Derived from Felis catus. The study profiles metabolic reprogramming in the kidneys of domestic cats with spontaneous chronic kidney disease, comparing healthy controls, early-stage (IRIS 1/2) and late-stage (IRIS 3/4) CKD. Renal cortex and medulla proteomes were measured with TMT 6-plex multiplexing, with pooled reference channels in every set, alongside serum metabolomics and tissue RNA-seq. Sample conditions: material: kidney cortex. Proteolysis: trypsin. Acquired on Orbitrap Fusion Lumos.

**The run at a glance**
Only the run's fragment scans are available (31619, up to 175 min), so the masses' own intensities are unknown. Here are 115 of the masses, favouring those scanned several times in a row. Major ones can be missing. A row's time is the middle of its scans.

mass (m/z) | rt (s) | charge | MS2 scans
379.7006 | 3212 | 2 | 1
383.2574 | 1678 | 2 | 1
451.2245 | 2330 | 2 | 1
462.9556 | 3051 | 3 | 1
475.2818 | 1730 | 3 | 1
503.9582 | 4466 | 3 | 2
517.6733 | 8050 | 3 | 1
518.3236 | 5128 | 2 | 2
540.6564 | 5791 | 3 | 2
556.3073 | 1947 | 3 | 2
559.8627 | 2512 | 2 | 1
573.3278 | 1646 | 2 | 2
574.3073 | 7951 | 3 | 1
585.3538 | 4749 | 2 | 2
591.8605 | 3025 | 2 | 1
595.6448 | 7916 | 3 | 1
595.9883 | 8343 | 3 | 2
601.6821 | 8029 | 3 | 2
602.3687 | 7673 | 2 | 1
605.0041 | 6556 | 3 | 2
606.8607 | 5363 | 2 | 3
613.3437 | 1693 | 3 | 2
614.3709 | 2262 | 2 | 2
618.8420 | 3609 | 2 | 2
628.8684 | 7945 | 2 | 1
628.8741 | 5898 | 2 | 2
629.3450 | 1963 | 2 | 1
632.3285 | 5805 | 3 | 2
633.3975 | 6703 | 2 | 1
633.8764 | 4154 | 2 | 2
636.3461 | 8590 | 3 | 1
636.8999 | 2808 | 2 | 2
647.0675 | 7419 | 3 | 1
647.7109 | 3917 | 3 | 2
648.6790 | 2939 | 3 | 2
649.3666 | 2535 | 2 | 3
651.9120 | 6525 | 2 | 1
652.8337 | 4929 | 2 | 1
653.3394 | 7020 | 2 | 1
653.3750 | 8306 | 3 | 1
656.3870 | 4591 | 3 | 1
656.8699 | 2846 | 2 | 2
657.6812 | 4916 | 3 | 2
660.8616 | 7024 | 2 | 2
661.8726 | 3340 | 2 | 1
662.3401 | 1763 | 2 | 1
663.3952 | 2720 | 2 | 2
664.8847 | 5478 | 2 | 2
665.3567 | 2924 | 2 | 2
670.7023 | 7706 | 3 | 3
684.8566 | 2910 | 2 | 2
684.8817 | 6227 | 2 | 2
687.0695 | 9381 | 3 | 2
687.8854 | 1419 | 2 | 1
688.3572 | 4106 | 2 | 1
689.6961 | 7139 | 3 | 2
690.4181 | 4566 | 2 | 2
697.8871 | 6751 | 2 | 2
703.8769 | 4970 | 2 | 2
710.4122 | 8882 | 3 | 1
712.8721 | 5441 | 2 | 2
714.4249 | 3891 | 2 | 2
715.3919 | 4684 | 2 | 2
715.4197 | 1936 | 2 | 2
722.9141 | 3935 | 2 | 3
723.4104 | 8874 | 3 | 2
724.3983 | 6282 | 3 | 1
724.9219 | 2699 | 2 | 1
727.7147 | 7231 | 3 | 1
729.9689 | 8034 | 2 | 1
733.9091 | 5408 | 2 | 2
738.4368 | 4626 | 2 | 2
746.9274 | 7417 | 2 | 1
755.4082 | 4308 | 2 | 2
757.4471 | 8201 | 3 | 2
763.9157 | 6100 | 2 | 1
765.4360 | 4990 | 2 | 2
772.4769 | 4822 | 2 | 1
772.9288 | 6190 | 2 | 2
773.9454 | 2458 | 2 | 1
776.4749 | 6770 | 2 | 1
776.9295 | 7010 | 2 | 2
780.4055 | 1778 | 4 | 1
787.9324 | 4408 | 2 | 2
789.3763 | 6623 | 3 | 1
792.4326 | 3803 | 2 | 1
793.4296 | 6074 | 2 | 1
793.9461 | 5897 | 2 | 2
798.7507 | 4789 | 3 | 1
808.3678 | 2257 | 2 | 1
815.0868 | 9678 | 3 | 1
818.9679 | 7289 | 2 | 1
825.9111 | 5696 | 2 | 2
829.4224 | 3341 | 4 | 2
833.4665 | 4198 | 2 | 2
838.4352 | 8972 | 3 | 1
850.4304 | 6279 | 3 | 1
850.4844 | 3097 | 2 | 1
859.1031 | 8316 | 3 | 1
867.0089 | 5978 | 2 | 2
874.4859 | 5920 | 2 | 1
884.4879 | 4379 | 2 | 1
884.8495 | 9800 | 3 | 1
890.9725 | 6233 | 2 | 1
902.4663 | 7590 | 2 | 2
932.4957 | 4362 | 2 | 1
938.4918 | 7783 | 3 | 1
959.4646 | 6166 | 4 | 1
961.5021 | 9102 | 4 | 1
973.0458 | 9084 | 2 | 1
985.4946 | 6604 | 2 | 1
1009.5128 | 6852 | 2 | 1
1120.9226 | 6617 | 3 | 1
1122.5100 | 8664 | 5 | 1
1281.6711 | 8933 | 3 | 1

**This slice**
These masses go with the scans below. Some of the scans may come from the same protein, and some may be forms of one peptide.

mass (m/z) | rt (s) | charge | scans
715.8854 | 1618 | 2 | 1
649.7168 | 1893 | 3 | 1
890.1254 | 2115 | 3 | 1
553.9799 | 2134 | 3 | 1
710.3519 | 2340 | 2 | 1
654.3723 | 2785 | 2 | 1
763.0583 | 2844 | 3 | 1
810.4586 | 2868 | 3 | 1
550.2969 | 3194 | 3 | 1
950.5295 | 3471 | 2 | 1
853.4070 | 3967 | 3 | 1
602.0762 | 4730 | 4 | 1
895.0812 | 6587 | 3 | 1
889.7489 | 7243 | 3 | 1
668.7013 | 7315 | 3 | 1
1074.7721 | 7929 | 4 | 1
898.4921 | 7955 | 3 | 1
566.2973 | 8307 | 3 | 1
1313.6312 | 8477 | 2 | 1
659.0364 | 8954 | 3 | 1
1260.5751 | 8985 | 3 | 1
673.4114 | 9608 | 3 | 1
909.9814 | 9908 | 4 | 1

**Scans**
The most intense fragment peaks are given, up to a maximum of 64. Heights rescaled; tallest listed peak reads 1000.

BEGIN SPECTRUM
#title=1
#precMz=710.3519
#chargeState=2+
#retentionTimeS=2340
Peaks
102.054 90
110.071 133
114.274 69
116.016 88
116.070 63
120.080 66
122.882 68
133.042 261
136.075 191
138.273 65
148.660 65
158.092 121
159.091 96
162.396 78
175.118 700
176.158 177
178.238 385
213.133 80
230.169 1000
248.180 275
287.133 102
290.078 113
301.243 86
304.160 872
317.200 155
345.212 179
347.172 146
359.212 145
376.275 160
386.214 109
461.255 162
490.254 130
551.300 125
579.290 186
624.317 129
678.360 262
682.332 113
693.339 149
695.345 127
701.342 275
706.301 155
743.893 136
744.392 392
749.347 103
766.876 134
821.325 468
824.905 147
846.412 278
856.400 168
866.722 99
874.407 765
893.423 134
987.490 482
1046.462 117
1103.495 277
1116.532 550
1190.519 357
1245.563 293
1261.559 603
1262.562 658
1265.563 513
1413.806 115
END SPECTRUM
Fragment ions: 175.118 = y1, 304.160 = y2, 1046.462 = y8, 1103.495 = y9, 317.200 = b1, 461.255 = b3, 624.317 = b4, 874.407 = b6, 987.490 = b7, 1116.532 = b8, 1245.563 = b9, 158.092 = y1-NH3, 287.133 = y2-NH3, 693.339 = b5-H2O, 856.400 = b6-H2O, 846.412 = a6, 701.342 = precursor-H2O²⁺, 102.054 = immonium E, 136.075 = immonium Y, 230.169 = whole tag
Candidate peptides:
  (tmt)-SGSYSYLEER [99%]

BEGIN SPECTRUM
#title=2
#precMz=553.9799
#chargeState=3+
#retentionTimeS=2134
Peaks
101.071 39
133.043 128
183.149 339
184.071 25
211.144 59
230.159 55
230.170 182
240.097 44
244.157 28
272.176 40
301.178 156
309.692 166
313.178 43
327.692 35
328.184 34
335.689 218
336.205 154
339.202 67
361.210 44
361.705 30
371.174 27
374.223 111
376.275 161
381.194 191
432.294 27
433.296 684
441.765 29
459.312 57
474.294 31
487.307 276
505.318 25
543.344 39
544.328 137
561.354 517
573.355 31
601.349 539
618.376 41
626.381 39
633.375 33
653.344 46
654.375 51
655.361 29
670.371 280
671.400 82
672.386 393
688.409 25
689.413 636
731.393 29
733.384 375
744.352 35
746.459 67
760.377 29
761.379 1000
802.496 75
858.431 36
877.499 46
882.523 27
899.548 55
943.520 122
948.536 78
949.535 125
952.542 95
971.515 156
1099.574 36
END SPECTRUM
Fragment ions: 376.275 = y1, 433.296 = y2, 561.354 = y3, 689.413 = y4, 802.496 = y5, 899.548 = y6, 374.223 = b2, 487.307 = b3, 601.349 = b4, 761.379 = b5, 858.431 = b6, 971.515 = b7, 1099.574 = b8, 543.344 = y3-H2O, 544.328 = y3-NH3, 671.400 = y4-H2O, 672.386 = y4-NH3, 882.523 = y6-NH3, 441.765 = y6-NH3²⁺, 744.352 = b5-NH3, 459.312 = a3, 573.355 = a4, 733.384 = a5, 943.520 = a7, 183.149 = int PI-CO, 211.144 = int PI, 339.202 = int PIQ, 371.174 = int C(cam)PI, 101.071 = immonium Q, 133.043 = immonium C(cam), 230.170 = whole tag
Candidate peptides:
  (tmt)-SGINC(cam)PIQQGK(tmt) [99%]

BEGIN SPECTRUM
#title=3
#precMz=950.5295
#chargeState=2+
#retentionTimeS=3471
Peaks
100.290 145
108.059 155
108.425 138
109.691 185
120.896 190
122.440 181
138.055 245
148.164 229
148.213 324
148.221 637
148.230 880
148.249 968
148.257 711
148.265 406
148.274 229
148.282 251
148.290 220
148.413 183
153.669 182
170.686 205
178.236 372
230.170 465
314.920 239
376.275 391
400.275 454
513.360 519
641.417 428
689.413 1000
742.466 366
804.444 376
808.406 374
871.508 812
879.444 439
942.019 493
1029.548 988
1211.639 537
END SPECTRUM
Fragment ions: 376.275 = y1, 689.413 = y4, 804.444 = y5, 1029.548 = y7, 400.275 = b2, 513.360 = b3, 641.417 = b4, 742.466 = b5, 871.508 = b6, 1211.639 = b9, 942.019 = precursor-NH3²⁺, 230.170 = whole tag
Candidate peptides:
  (tmt)-GLLQTEPQN(deam)NQAK(tmt) [99%]

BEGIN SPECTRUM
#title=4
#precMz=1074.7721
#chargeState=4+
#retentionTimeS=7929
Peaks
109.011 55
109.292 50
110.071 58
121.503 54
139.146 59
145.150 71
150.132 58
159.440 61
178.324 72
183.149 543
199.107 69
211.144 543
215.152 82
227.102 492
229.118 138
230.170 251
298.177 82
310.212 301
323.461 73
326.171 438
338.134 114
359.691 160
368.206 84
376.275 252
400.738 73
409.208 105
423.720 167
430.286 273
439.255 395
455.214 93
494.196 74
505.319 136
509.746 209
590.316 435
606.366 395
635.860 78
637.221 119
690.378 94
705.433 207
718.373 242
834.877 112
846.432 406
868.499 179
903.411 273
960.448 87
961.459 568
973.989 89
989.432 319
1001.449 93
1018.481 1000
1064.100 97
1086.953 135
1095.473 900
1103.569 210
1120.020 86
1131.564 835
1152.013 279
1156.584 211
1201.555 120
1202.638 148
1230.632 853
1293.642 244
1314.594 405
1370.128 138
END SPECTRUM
Fragment ions: -
Candidate peptides: not identified

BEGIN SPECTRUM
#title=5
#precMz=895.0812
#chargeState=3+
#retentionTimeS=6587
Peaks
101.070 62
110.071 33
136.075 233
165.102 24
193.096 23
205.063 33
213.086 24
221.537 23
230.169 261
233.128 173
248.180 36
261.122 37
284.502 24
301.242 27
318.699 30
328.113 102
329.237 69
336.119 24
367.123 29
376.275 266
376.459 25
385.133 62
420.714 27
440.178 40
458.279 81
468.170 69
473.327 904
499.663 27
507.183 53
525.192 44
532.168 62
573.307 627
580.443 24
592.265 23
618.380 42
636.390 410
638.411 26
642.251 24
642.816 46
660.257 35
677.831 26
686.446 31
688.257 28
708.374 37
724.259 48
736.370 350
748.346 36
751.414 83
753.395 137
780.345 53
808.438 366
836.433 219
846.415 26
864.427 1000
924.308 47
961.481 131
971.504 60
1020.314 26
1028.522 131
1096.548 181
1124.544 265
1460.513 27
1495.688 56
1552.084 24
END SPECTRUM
Fragment ions: 376.275 = y1, 473.327 = y2, 636.390 = y3, 318.699 = y3²⁺, 751.414 = y4, 808.438 = y5, 971.504 = y6, 1028.522 = y7, 780.345 = y12²⁺, 329.237 = b1, 458.279 = b2, 573.307 = b3, 736.370 = b4, 864.427 = b5, 961.481 = b6, 1124.544 = b7, 618.380 = y3-H2O, 1495.688 = y12-CH4SO, 748.346 = y12-CH4SO²⁺, 846.415 = b5-H2O, 301.242 = a1, 708.374 = a4, 836.433 = a5, 1096.548 = a7, 205.063 = int GM(ox), 213.086 = int PD, 233.128 = int PY-CO, 261.122 = int PY, 328.113 = int PDD, 336.119 = int YGD, 385.133 = int PDDG, 532.168 = int PDDGM(ox), 101.070 = immonium Q, 136.075 = immonium Y, 230.169 = whole tag
Candidate peptides:
  (tmt)-VEDYQPYPDDGM(ox)GYGDYPK(tmt) [99%]

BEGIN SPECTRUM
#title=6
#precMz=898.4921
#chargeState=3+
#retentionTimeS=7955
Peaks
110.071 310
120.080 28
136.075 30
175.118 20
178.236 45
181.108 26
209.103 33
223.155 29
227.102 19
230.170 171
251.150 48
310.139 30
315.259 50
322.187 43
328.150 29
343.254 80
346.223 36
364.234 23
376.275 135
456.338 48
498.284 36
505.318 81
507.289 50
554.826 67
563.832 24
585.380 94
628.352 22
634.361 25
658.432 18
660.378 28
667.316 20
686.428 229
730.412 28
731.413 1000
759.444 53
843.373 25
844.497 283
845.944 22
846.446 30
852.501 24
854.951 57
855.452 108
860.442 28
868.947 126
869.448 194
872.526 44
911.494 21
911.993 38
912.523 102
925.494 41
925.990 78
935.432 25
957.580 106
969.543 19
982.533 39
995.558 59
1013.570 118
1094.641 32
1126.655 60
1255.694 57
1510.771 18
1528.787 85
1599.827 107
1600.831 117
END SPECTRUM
Fragment ions: 376.275 = y1, 505.318 = y2, 634.361 = y3, 731.413 = y4, 844.497 = y5, 957.580 = y6, 1094.641 = y7, 343.254 = b1, 456.338 = b2, 585.380 = b3, 686.428 = b4, 912.523 = b6, 1013.570 = b7, 1126.655 = b8, 1255.694 = b9, 1528.787 = b12, 1599.827 = b13, 868.947 = b14²⁺, 925.494 = b15²⁺, 995.558 = b7-H2O, 1510.771 = b12-H2O, 315.259 = a1, 658.432 = a4, 181.108 = int AH-CO, 209.103 = int AH, 223.155 = int HL-CO, 227.102 = int PE, 251.150 = int HL, 310.139 = int ETP-H2O, 322.187 = int AHL, 328.150 = int ETP, 364.234 = int HLI, 110.071 = immonium H, 230.170 = whole tag, 869.448 = b14²⁺ M+1, 925.990 = b15²⁺ M+1, 1600.831 = b13 M+1
Candidate peptides:
  (tmt)-ILETPETLESADAHLIPEEK(tmt) [99%]

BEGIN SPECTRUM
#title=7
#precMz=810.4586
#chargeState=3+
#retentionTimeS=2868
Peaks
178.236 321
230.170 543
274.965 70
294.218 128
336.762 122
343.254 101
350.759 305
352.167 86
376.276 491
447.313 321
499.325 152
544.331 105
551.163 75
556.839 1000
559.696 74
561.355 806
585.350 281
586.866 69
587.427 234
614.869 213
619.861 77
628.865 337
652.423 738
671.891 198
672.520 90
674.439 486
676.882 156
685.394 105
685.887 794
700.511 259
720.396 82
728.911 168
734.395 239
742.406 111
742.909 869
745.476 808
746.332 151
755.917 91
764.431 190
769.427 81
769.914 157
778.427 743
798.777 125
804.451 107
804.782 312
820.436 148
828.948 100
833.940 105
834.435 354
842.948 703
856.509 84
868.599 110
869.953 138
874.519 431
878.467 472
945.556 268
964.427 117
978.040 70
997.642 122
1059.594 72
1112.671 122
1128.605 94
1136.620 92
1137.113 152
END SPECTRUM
Fragment ions: -
Candidate peptides: none found

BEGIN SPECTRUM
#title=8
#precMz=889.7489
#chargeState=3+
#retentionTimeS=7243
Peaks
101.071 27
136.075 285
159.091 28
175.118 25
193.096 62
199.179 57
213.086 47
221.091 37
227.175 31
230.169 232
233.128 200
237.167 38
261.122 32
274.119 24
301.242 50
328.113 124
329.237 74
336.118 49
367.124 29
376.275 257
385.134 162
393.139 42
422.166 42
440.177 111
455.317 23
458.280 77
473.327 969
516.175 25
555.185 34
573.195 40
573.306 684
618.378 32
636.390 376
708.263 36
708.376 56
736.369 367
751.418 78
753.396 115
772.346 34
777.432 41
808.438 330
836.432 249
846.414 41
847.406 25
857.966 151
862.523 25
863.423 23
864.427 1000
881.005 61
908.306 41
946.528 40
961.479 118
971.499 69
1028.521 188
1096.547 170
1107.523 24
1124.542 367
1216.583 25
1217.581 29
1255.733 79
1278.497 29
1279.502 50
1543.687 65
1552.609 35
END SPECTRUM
Compared with scan 5, the neutral mass is about 16.00 Da lighter. Shared peaks include scan 5's b7, y1, y2, y3, y4, y5, y6 and y7. Moved by the same mass, divided by the ion's charge: that scan's y12²⁺ to 772.346.
Fragment ions: 376.275 = y1, 473.327 = y2, 237.167 = y2²⁺, 636.390 = y3, 751.418 = y4, 808.438 = y5, 971.499 = y6, 1028.521 = y7, 1216.583 = y9, 1543.687 = y12, 772.346 = y12²⁺, 329.237 = b1, 458.280 = b2, 573.306 = b3, 736.369 = b4, 864.427 = b5, 961.479 = b6, 1124.542 = b7, 455.317 = y2-H2O, 618.378 = y3-H2O, 846.414 = b5-H2O, 847.406 = b5-NH3, 1107.523 = b7-NH3, 301.242 = a1, 708.376 = a4, 836.432 = a5, 1096.547 = a7, 193.096 = int GY-CO, 213.086 = int PD, 221.091 = int GY, 233.128 = int PY-CO, 261.122 = int PY, 328.113 = int PDD, 336.118 = int YGD, 385.134 = int PDDG, 393.139 = int GYGD, 516.175 = int PDDGM, 573.195 = int PDDGMG, 101.071 = immonium Q, 136.075 = immonium Y, 230.169 = whole tag, 1217.581 = y9 M+1
Candidate peptides:
  (tmt)-VEDYQPYPDDGMGYGDYPK(tmt) [99%]

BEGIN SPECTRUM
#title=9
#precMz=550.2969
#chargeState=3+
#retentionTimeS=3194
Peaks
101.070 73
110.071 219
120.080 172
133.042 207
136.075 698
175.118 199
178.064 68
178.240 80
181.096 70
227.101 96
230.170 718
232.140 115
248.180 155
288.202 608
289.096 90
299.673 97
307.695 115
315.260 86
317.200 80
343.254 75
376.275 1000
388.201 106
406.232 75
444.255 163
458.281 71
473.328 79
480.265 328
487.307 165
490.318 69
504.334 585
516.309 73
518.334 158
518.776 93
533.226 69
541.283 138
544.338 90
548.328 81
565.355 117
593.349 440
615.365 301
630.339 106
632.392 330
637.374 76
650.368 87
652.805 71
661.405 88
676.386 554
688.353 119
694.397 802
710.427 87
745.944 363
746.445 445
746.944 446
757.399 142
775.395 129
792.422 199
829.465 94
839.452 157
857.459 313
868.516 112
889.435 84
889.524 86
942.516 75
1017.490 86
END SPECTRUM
Fragment ions: 376.275 = y1, 504.334 = y2, 632.392 = y3, 792.422 = y4, 317.200 = b1, 480.265 = b2, 593.349 = b3, 694.397 = b4, 857.459 = b5, 1017.490 = b6, 487.307 = y2-NH3, 615.365 = y3-NH3, 775.395 = y4-NH3, 388.201 = y4-NH3²⁺, 676.386 = b4-H2O, 839.452 = b5-H2O, 565.355 = a3, 829.465 = a5, 289.096 = int C(cam)Q, 101.070 = immonium Q, 133.042 = immonium C(cam), 136.075 = immonium Y, 230.170 = whole tag
Candidate peptides:
  (tmt)-SYLTYC(cam)QQK(tmt) [99%]

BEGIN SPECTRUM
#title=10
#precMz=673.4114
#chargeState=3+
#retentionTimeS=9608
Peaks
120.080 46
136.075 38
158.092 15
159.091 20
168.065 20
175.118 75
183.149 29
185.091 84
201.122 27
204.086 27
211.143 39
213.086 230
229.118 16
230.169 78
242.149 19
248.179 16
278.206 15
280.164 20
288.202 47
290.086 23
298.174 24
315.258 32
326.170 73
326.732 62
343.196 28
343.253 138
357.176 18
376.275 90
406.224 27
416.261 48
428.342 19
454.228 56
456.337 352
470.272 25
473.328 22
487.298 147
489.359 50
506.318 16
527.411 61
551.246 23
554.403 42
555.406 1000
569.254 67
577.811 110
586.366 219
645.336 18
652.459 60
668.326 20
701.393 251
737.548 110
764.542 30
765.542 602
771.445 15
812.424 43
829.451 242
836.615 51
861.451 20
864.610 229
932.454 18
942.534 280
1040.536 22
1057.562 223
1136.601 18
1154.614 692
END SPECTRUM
Fragment ions: 175.118 = y1, 288.202 = y2, 416.261 = y3, 487.298 = y4, 586.366 = y5, 701.393 = y6, 829.451 = y7, 942.534 = y8, 1057.562 = y9, 1154.614 = y10, 577.811 = y10²⁺, 343.253 = b1, 456.337 = b2, 555.406 = b3, 652.459 = b4, 765.542 = b5, 864.610 = b6, 158.092 = y1-NH3, 470.272 = y4-NH3, 812.424 = y7-NH3, 406.224 = y7-H2O²⁺, 1040.536 = y9-NH3, 1136.601 = y10-H2O, 315.258 = a1, 428.342 = a2, 527.411 = a3, 737.548 = a5, 836.615 = a6, 183.149 = int PL-CO, 185.091 = int PD-CO, 201.122 = int DL-CO, 211.143 = int PL, 213.086 = int PD, 229.118 = int DL, 242.149 = int LQ, 326.170 = int PDL, 357.176 = int DLQ, 454.228 = int PDLQ, 569.254 = int PDLQD, 668.326 = int PDLQDV, 230.169 = whole tag
Candidate peptides:
  (tmt)-LLVPLVPDLQDVAQLR [99%]

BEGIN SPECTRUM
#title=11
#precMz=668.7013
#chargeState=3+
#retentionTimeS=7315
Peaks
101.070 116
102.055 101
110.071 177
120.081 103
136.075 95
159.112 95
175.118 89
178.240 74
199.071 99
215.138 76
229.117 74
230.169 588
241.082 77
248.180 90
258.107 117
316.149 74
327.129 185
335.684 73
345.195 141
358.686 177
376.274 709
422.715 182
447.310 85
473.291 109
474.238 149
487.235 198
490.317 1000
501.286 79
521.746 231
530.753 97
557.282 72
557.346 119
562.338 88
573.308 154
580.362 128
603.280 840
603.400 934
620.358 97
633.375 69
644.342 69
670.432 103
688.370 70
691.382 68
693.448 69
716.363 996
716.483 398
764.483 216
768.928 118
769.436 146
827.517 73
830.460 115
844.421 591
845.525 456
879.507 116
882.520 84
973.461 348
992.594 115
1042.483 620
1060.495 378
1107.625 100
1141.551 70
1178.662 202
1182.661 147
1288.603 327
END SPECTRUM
Fragment ions: 376.274 = y1, 490.317 = y2, 603.400 = y3, 716.483 = y4, 845.525 = y5, 474.238 = b2, 603.280 = b3, 716.363 = b4, 844.421 = b5, 973.461 = b6, 1060.495 = b7, 1288.603 = b9, 473.291 = y2-NH3, 827.517 = y5-H2O, 1042.483 = b7-H2O, 1141.551 = b8-H2O, 688.370 = a4, 229.117 = int VE, 258.107 = int QE, 316.149 = int ESV, 101.070 = immonium Q, 102.055 = immonium E, 230.169 = whole tag
Candidate peptides:
  (tmt)-EDEIQESVEIINK(tmt) [98%]

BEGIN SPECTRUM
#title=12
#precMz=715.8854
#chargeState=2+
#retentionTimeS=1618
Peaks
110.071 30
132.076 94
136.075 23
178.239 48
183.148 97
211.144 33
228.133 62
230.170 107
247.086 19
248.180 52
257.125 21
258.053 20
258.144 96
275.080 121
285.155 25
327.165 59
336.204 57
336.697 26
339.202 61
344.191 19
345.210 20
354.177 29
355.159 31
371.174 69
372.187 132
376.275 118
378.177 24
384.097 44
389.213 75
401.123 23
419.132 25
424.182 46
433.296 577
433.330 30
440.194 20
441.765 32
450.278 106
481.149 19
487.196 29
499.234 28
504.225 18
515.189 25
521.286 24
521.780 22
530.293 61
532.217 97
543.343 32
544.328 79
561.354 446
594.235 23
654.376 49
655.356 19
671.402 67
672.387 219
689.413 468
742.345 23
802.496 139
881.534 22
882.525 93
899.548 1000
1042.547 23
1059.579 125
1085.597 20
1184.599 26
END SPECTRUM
Compared with scan 2, the neutral mass is about 229.16 Da lighter. Shared peaks include that scan's y1, y2, y3, y4, y5 and y6. Moved by the same mass: scan 2's b3 to 258.144, b4 to 372.187, b5 to 532.217.
Fragment ions: 376.275 = y1, 433.296 = y2, 561.354 = y3, 689.413 = y4, 802.496 = y5, 899.548 = y6, 450.278 = y6²⁺, 1059.579 = y7, 530.293 = y7²⁺, 258.144 = b3, 372.187 = b4, 532.217 = b5, 543.343 = y3-H2O, 544.328 = y3-NH3, 671.402 = y4-H2O, 672.387 = y4-NH3, 882.525 = y6-NH3, 441.765 = y6-NH3²⁺, 1042.547 = y7-NH3, 521.780 = y7-NH3²⁺, 354.177 = b4-H2O, 355.159 = b4-NH3, 515.189 = b5-NH3, 344.191 = a4, 504.225 = a5, 183.148 = int PI-CO, 211.144 = int PI, 228.133 = int IN, 247.086 = int NC(cam)-CO, 257.125 = int QQ, 275.080 = int NC(cam), 285.155 = int GIN, 339.202 = int PIQ, 371.174 = int C(cam)PI, 499.234 = int C(cam)PIQ, 230.170 = whole tag
Candidate peptides:
  SGINC(cam)PIQQGK(tmt) [99%]

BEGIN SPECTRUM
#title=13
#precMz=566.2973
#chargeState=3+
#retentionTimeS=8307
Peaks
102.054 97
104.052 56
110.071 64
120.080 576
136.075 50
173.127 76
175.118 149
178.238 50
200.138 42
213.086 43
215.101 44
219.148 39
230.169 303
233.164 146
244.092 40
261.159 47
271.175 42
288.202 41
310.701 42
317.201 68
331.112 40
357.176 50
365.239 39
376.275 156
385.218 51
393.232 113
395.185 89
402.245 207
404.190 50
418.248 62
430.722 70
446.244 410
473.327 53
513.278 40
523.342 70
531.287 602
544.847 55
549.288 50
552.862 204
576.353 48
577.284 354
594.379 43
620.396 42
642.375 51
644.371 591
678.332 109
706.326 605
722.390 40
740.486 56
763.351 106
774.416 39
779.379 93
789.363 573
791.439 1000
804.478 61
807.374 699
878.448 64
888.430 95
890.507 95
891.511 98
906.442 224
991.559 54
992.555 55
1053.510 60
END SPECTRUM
Fragment ions: 175.118 = y1, 288.202 = y2, 402.245 = y3, 531.287 = y4, 644.371 = y5, 791.439 = y6, 890.507 = y7, 991.559 = y8, 317.201 = b1, 446.244 = b2, 577.284 = b3, 706.326 = b4, 807.374 = b5, 906.442 = b6, 1053.510 = b7, 271.175 = y2-NH3, 385.218 = y3-NH3, 513.278 = y4-H2O, 774.416 = y6-NH3, 789.363 = b5-H2O, 888.430 = b6-H2O, 418.248 = a2, 549.288 = a3, 678.332 = a4, 779.379 = a5, 878.448 = a6, 233.164 = int FL-CO, 244.092 = int EN, 261.159 = int FL, 357.176 = int LEN, 102.054 = immonium E, 104.052 = immonium M, 120.080 = immonium F, 230.169 = whole tag, 891.511 = y7 M+1, 992.555 = y8 M+1
Candidate peptides:
  (tmt)-SEMETVFLENLR [99%]

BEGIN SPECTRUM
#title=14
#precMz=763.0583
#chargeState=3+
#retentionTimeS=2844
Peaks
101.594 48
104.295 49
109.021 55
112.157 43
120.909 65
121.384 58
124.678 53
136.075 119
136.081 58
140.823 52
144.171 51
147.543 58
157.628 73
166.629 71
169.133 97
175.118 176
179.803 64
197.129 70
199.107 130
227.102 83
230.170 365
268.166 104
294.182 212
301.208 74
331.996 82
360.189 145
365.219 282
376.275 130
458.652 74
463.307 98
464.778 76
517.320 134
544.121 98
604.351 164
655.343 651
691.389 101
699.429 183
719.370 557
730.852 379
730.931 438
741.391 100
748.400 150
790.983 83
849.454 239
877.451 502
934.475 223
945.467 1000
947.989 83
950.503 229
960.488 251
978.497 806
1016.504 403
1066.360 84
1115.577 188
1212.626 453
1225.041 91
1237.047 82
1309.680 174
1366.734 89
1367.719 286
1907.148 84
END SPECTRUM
Fragment ions: 175.118 = y1, 719.370 = y7, 360.189 = y7²⁺, 945.467 = y9, 1016.504 = y10, 1115.577 = y11, 1212.626 = y12, 1309.680 = y13, 655.343 = y13²⁺, 517.320 = b3, 604.351 = b4, 691.389 = b5, 748.400 = b6, 877.451 = b7, 978.497 = b8, 960.488 = b8-H2O, 849.454 = a7, 950.503 = a8, 169.133 = int PV-CO, 197.129 = int PV, 199.107 = int TP, 227.102 = int PE, 268.166 = int PVA, 294.182 = int PPV, 365.219 = int PPVA, 230.170 = whole tag
Candidate peptides:
  (tmt)-SSISSGETPPVAPEPTGTSTR [99%]

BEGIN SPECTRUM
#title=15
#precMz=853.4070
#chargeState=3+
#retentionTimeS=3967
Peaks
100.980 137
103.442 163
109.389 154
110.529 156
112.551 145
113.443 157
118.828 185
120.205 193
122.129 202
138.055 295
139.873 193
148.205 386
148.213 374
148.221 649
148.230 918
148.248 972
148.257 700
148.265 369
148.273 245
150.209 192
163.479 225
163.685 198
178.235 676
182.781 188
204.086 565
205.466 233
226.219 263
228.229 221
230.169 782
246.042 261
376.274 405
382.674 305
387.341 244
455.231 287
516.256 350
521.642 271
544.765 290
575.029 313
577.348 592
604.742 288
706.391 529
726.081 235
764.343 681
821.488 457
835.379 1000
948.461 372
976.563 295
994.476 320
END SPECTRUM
Fragment ions: 376.274 = y1, 577.348 = y3, 706.391 = y4, 994.476 = y6, 764.343 = b5, 835.379 = b6, 948.461 = b7, 230.169 = whole tag
Candidate peptides:
  (tmt)-SATC(cam)DALTGAC(cam)LNC(cam)QENSK(tmt) [90%]

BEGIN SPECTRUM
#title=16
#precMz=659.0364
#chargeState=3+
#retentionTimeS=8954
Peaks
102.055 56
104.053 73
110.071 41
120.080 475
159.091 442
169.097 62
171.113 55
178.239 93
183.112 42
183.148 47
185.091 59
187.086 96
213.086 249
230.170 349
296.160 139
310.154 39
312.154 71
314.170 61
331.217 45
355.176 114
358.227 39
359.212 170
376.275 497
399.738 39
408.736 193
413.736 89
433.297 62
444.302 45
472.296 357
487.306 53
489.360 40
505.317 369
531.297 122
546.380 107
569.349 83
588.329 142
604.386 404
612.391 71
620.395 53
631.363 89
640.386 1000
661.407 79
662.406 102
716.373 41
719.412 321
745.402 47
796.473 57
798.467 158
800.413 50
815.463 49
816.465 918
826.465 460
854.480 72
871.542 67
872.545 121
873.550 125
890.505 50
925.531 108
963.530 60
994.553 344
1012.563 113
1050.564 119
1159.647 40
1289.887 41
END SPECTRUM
Fragment ions: 376.275 = y1, 505.317 = y2, 604.386 = y3, 719.412 = y4, 816.465 = y5, 408.736 = y5²⁺, 963.530 = y6, 1050.564 = y7, 359.212 = b1, 472.296 = b2, 569.349 = b3, 640.386 = b4, 826.465 = b5, 925.531 = b6, 1012.563 = b7, 487.306 = y2-H2O, 994.553 = b7-H2O, 331.217 = a1, 444.302 = a2, 612.391 = a4, 798.467 = a5, 169.097 = int PA, 185.091 = int PD-CO, 213.086 = int PD, 312.154 = int PDV, 355.176 = int PAW, 102.055 = immonium E, 120.080 = immonium F, 159.091 = immonium W, 230.170 = whole tag
Candidate peptides:
  (tmt)-ELPAWVSFPDVEK(tmt) [99%]

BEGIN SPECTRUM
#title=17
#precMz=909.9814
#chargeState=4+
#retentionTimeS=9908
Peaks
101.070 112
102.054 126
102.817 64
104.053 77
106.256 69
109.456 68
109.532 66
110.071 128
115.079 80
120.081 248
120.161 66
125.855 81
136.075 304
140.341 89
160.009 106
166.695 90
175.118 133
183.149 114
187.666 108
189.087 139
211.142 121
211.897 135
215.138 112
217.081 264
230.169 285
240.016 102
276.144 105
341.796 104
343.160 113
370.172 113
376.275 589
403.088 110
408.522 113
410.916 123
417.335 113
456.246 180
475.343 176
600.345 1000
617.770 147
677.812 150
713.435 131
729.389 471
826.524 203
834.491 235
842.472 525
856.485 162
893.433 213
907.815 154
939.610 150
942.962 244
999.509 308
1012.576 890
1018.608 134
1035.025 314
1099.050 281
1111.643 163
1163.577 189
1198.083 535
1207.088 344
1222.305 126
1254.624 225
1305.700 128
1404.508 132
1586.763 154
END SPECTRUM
Fragment ions: 175.118 = y1, 600.345 = y5, 729.389 = y6, 842.472 = y7, 1012.576 = y9, 1111.643 = y10, 217.081 = b2, 1586.763 = b13, 893.433 = b16²⁺, 942.962 = b17²⁺, 999.509 = b18²⁺, 1035.025 = b19²⁺, 1099.050 = b20²⁺, 1163.577 = b21²⁺, 1207.088 = b22²⁺, 1198.083 = b22-H2O²⁺, 1254.624 = b23-H2O²⁺, 189.087 = a2, 183.149 = int PI-CO, 211.142 = int PI, 101.070 = immonium Q, 102.054 = immonium E, 104.053 = immonium M, 110.071 = immonium H, 120.081 = immonium F
Candidate peptides:
  SEMETVFLENLRHAAGVLAQESLVGLLEPINTR [90%]

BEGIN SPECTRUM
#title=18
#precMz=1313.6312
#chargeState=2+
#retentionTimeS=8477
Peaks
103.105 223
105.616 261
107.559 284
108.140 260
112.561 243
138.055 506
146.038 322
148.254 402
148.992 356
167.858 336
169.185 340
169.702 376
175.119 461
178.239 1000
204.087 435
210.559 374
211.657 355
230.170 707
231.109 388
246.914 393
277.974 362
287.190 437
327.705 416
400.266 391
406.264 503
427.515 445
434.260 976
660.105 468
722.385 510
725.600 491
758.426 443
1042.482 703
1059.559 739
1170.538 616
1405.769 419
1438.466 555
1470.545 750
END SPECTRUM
Fragment ions: 175.119 = y1, 758.426 = y6, 1059.559 = y9, 287.190 = b1, 434.260 = b2, 1042.482 = b7, 1170.538 = b8, 406.264 = a2, 230.170 = whole tag
Candidate peptides:
  (tmt)-GFVGC(cam)EYQPQGDTAEGLNWLR [90%]

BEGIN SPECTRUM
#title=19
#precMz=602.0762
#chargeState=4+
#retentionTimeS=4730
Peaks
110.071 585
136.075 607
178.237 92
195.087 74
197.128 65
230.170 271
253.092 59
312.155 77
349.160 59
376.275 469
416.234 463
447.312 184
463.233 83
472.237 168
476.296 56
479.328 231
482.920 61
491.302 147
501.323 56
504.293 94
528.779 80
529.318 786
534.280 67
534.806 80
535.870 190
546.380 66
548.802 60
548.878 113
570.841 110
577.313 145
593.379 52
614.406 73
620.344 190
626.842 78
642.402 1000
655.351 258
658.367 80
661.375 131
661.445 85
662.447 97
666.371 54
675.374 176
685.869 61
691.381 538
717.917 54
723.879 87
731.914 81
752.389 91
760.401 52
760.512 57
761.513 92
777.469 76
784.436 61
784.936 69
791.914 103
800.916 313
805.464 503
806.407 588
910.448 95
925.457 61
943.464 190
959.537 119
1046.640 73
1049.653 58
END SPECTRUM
Fragment ions: -
Candidate peptides: unknown

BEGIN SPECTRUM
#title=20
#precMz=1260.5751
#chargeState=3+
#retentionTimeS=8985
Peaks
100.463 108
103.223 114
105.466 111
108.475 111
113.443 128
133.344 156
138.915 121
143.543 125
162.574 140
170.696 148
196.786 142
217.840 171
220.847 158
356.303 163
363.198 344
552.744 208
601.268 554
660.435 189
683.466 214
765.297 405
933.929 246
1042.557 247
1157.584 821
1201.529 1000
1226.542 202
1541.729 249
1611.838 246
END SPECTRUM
Fragment ions: 933.929 = y15²⁺, 1541.729 = b12
Candidate peptides:
  (tmt)-EYPNGADFPHPSDPC(cam)RQC(cam)RC(cam)LSGSVQC(cam)LSR [60%]
  (tmt)-LGLGIDEDDPTADDSSAAVTEEM(ox)PPLEGDDDTSR as its M+1 isotope [15%]
Different peptides fit this precursor.

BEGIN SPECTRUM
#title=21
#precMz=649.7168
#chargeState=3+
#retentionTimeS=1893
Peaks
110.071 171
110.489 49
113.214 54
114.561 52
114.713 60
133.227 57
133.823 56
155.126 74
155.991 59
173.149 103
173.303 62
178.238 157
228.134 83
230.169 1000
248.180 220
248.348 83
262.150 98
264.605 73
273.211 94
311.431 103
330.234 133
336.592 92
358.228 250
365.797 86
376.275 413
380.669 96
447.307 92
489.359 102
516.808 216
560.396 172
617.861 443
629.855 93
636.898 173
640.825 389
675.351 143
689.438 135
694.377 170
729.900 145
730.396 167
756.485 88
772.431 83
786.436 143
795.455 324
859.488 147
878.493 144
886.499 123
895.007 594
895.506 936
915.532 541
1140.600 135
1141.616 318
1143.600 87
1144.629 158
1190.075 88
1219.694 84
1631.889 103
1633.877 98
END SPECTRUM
Fragment ions: 376.275 = y1, 489.359 = y2, 560.396 = y3, 689.438 = y4, 915.532 = y6, 636.898 = y7²⁺, 795.455 = y10²⁺, 358.228 = b1, 675.351 = b4, 516.808 = b5²⁺, 629.855 = b7²⁺, 694.377 = b8²⁺, 729.900 = b9²⁺, 786.436 = b10²⁺, 330.234 = a1, 230.169 = whole tag, 730.396 = b9²⁺ M+1
Candidate peptides:
  (tmt)-QSTEK(tmt)PEEALK(tmt) [99%]

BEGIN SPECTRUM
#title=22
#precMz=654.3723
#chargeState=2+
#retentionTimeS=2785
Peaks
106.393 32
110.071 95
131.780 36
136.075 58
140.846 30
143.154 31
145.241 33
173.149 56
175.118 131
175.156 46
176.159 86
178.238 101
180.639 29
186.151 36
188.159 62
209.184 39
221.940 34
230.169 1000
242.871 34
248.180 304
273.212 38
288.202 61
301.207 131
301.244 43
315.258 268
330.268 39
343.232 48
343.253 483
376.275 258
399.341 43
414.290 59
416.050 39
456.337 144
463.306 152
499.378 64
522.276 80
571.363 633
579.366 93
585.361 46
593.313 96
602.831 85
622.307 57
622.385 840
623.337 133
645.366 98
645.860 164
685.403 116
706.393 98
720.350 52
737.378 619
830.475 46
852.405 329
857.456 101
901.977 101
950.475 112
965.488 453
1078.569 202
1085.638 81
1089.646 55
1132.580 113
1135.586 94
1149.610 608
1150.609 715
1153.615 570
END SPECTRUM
Fragment ions: 376.275 = y1, 463.306 = y2, 623.337 = y3, 737.378 = y4, 852.405 = y5, 965.488 = y6, 343.253 = b1, 456.337 = b2, 571.363 = b3, 685.403 = b4, 720.350 = y4-NH3, 315.258 = a1, 645.366 = precursor-H2O²⁺, 645.860 = precursor-NH3²⁺, 230.169 = whole tag
Candidate peptides:
  (tmt)-LLDNC(cam)SK(tmt) [99%]

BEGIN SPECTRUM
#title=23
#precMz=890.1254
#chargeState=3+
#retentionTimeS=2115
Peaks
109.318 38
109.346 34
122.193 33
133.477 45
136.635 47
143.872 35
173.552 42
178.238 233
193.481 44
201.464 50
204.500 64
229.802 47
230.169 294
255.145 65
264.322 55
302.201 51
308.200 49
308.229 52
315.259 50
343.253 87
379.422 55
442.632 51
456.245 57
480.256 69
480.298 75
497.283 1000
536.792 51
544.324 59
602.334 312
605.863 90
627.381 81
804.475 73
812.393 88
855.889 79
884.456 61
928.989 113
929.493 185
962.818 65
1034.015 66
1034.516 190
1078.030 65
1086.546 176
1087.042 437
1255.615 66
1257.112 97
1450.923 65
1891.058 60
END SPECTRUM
Fragment ions: 497.283 = y5, 812.393 = y8, 1034.015 = y19²⁺, 343.253 = b1, 602.334 = b4, 480.298 = b5²⁺, 605.863 = b8²⁺, 928.989 = b15²⁺, 1086.546 = b18²⁺, 255.145 = y2-NH3, 480.256 = y5-NH3, 1078.030 = b18-NH3²⁺, 315.259 = a1, 884.456 = precursor-NH3³⁺, 230.169 = whole tag, 929.493 = b15²⁺ M+1, 1087.042 = b18²⁺ M+1
Candidate peptides:
  (tmt)-LSGDK(tmt)PPGATGSSQDAEDPAGPR [90%]

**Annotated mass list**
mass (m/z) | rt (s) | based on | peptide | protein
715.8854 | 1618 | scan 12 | SGINC(cam)PIQQGK(tmt) | NPC2
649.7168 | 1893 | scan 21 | (tmt)-QSTEK(tmt)PEEALK(tmt) | AKAP12
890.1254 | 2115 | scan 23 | (tmt)-LSGDK(tmt)PPGATGSSQDAEDPAGPR | WH2 domain-containing protein (A0ABI7XFK7)
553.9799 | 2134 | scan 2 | (tmt)-SGINC(cam)PIQQGK(tmt) | NPC2
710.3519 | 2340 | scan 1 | (tmt)-SGSYSYLEER | PPP1R12A
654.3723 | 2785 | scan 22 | (tmt)-LLDNC(cam)SK(tmt) | CFI
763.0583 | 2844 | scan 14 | (tmt)-SSISSGETPPVAPEPTGTSTR | MAVS
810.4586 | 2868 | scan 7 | unassigned | -
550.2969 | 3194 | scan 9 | (tmt)-SYLTYC(cam)QQK(tmt) | CFI
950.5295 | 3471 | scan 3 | (tmt)-GLLQTEPQN(deam)NQAK(tmt) | FIS1
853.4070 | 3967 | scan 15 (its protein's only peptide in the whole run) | (tmt)-SATC(cam)DALTGAC(cam)LNC(cam)QENSK(tmt) | MEGF9 (rests on one peptide)
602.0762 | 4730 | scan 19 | unassigned | -
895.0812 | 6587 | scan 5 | (tmt)-VEDYQPYPDDGM(ox)GYGDYPK(tmt) | NMRK1
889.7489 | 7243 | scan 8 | (tmt)-VEDYQPYPDDGMGYGDYPK(tmt) | NMRK1
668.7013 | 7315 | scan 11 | (tmt)-EDEIQESVEIINK(tmt) | OAT
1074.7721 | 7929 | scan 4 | unassigned | -
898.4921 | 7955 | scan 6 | (tmt)-ILETPETLESADAHLIPEEK(tmt) | AKAP12
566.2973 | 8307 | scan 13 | (tmt)-SEMETVFLENLR | HYI
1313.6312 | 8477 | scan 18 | (tmt)-GFVGC(cam)EYQPQGDTAEGLNWLR | HYI
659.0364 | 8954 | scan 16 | (tmt)-ELPAWVSFPDVEK(tmt) | ESYT1
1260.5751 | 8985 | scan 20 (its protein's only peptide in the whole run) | (tmt)-EYPNGADFPHPSDPC(cam)RQC(cam)RC(cam)LSGSVQC(cam)LSR (uncertain) | KCP, if the peptide is right (rests on one peptide)
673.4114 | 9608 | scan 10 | (tmt)-LLVPLVPDLQDVAQLR | ESYT1
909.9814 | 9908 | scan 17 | SEMETVFLENLRHAAGVLAQESLVGLLEPINTR | HYI

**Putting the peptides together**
- Scans 6 and 21: 2 peptides of A kinase-anchoring proteins AKAP-5 and AKAP-12 calmodulin (CaM)-binding domain-containing protein (AKAP12, A0ABI7Y1Y1). These scans cover residues 139-149 and 1334-1353 of its 1675 residues.
- Scans 9 and 22: 2 peptides of Acrosin (CFI, A0ABI7ZBP8). These scans cover residues 98-106 and 571-577 of its 663 residues.
- Scans 10 and 16: 2 peptides of Extended synaptotagmin 1 (ESYT1, A0ABI7ZPZ3). These scans cover residues 126-138 and 308-323 of its 1100 residues.
- Scans 13, 17 and 18: 3 peptides of Hydroxypyruvate isomerase (putative) (HYI, A0ABI8AF89). These scans cover residues 209-241 and 330-350 of its 363 residues.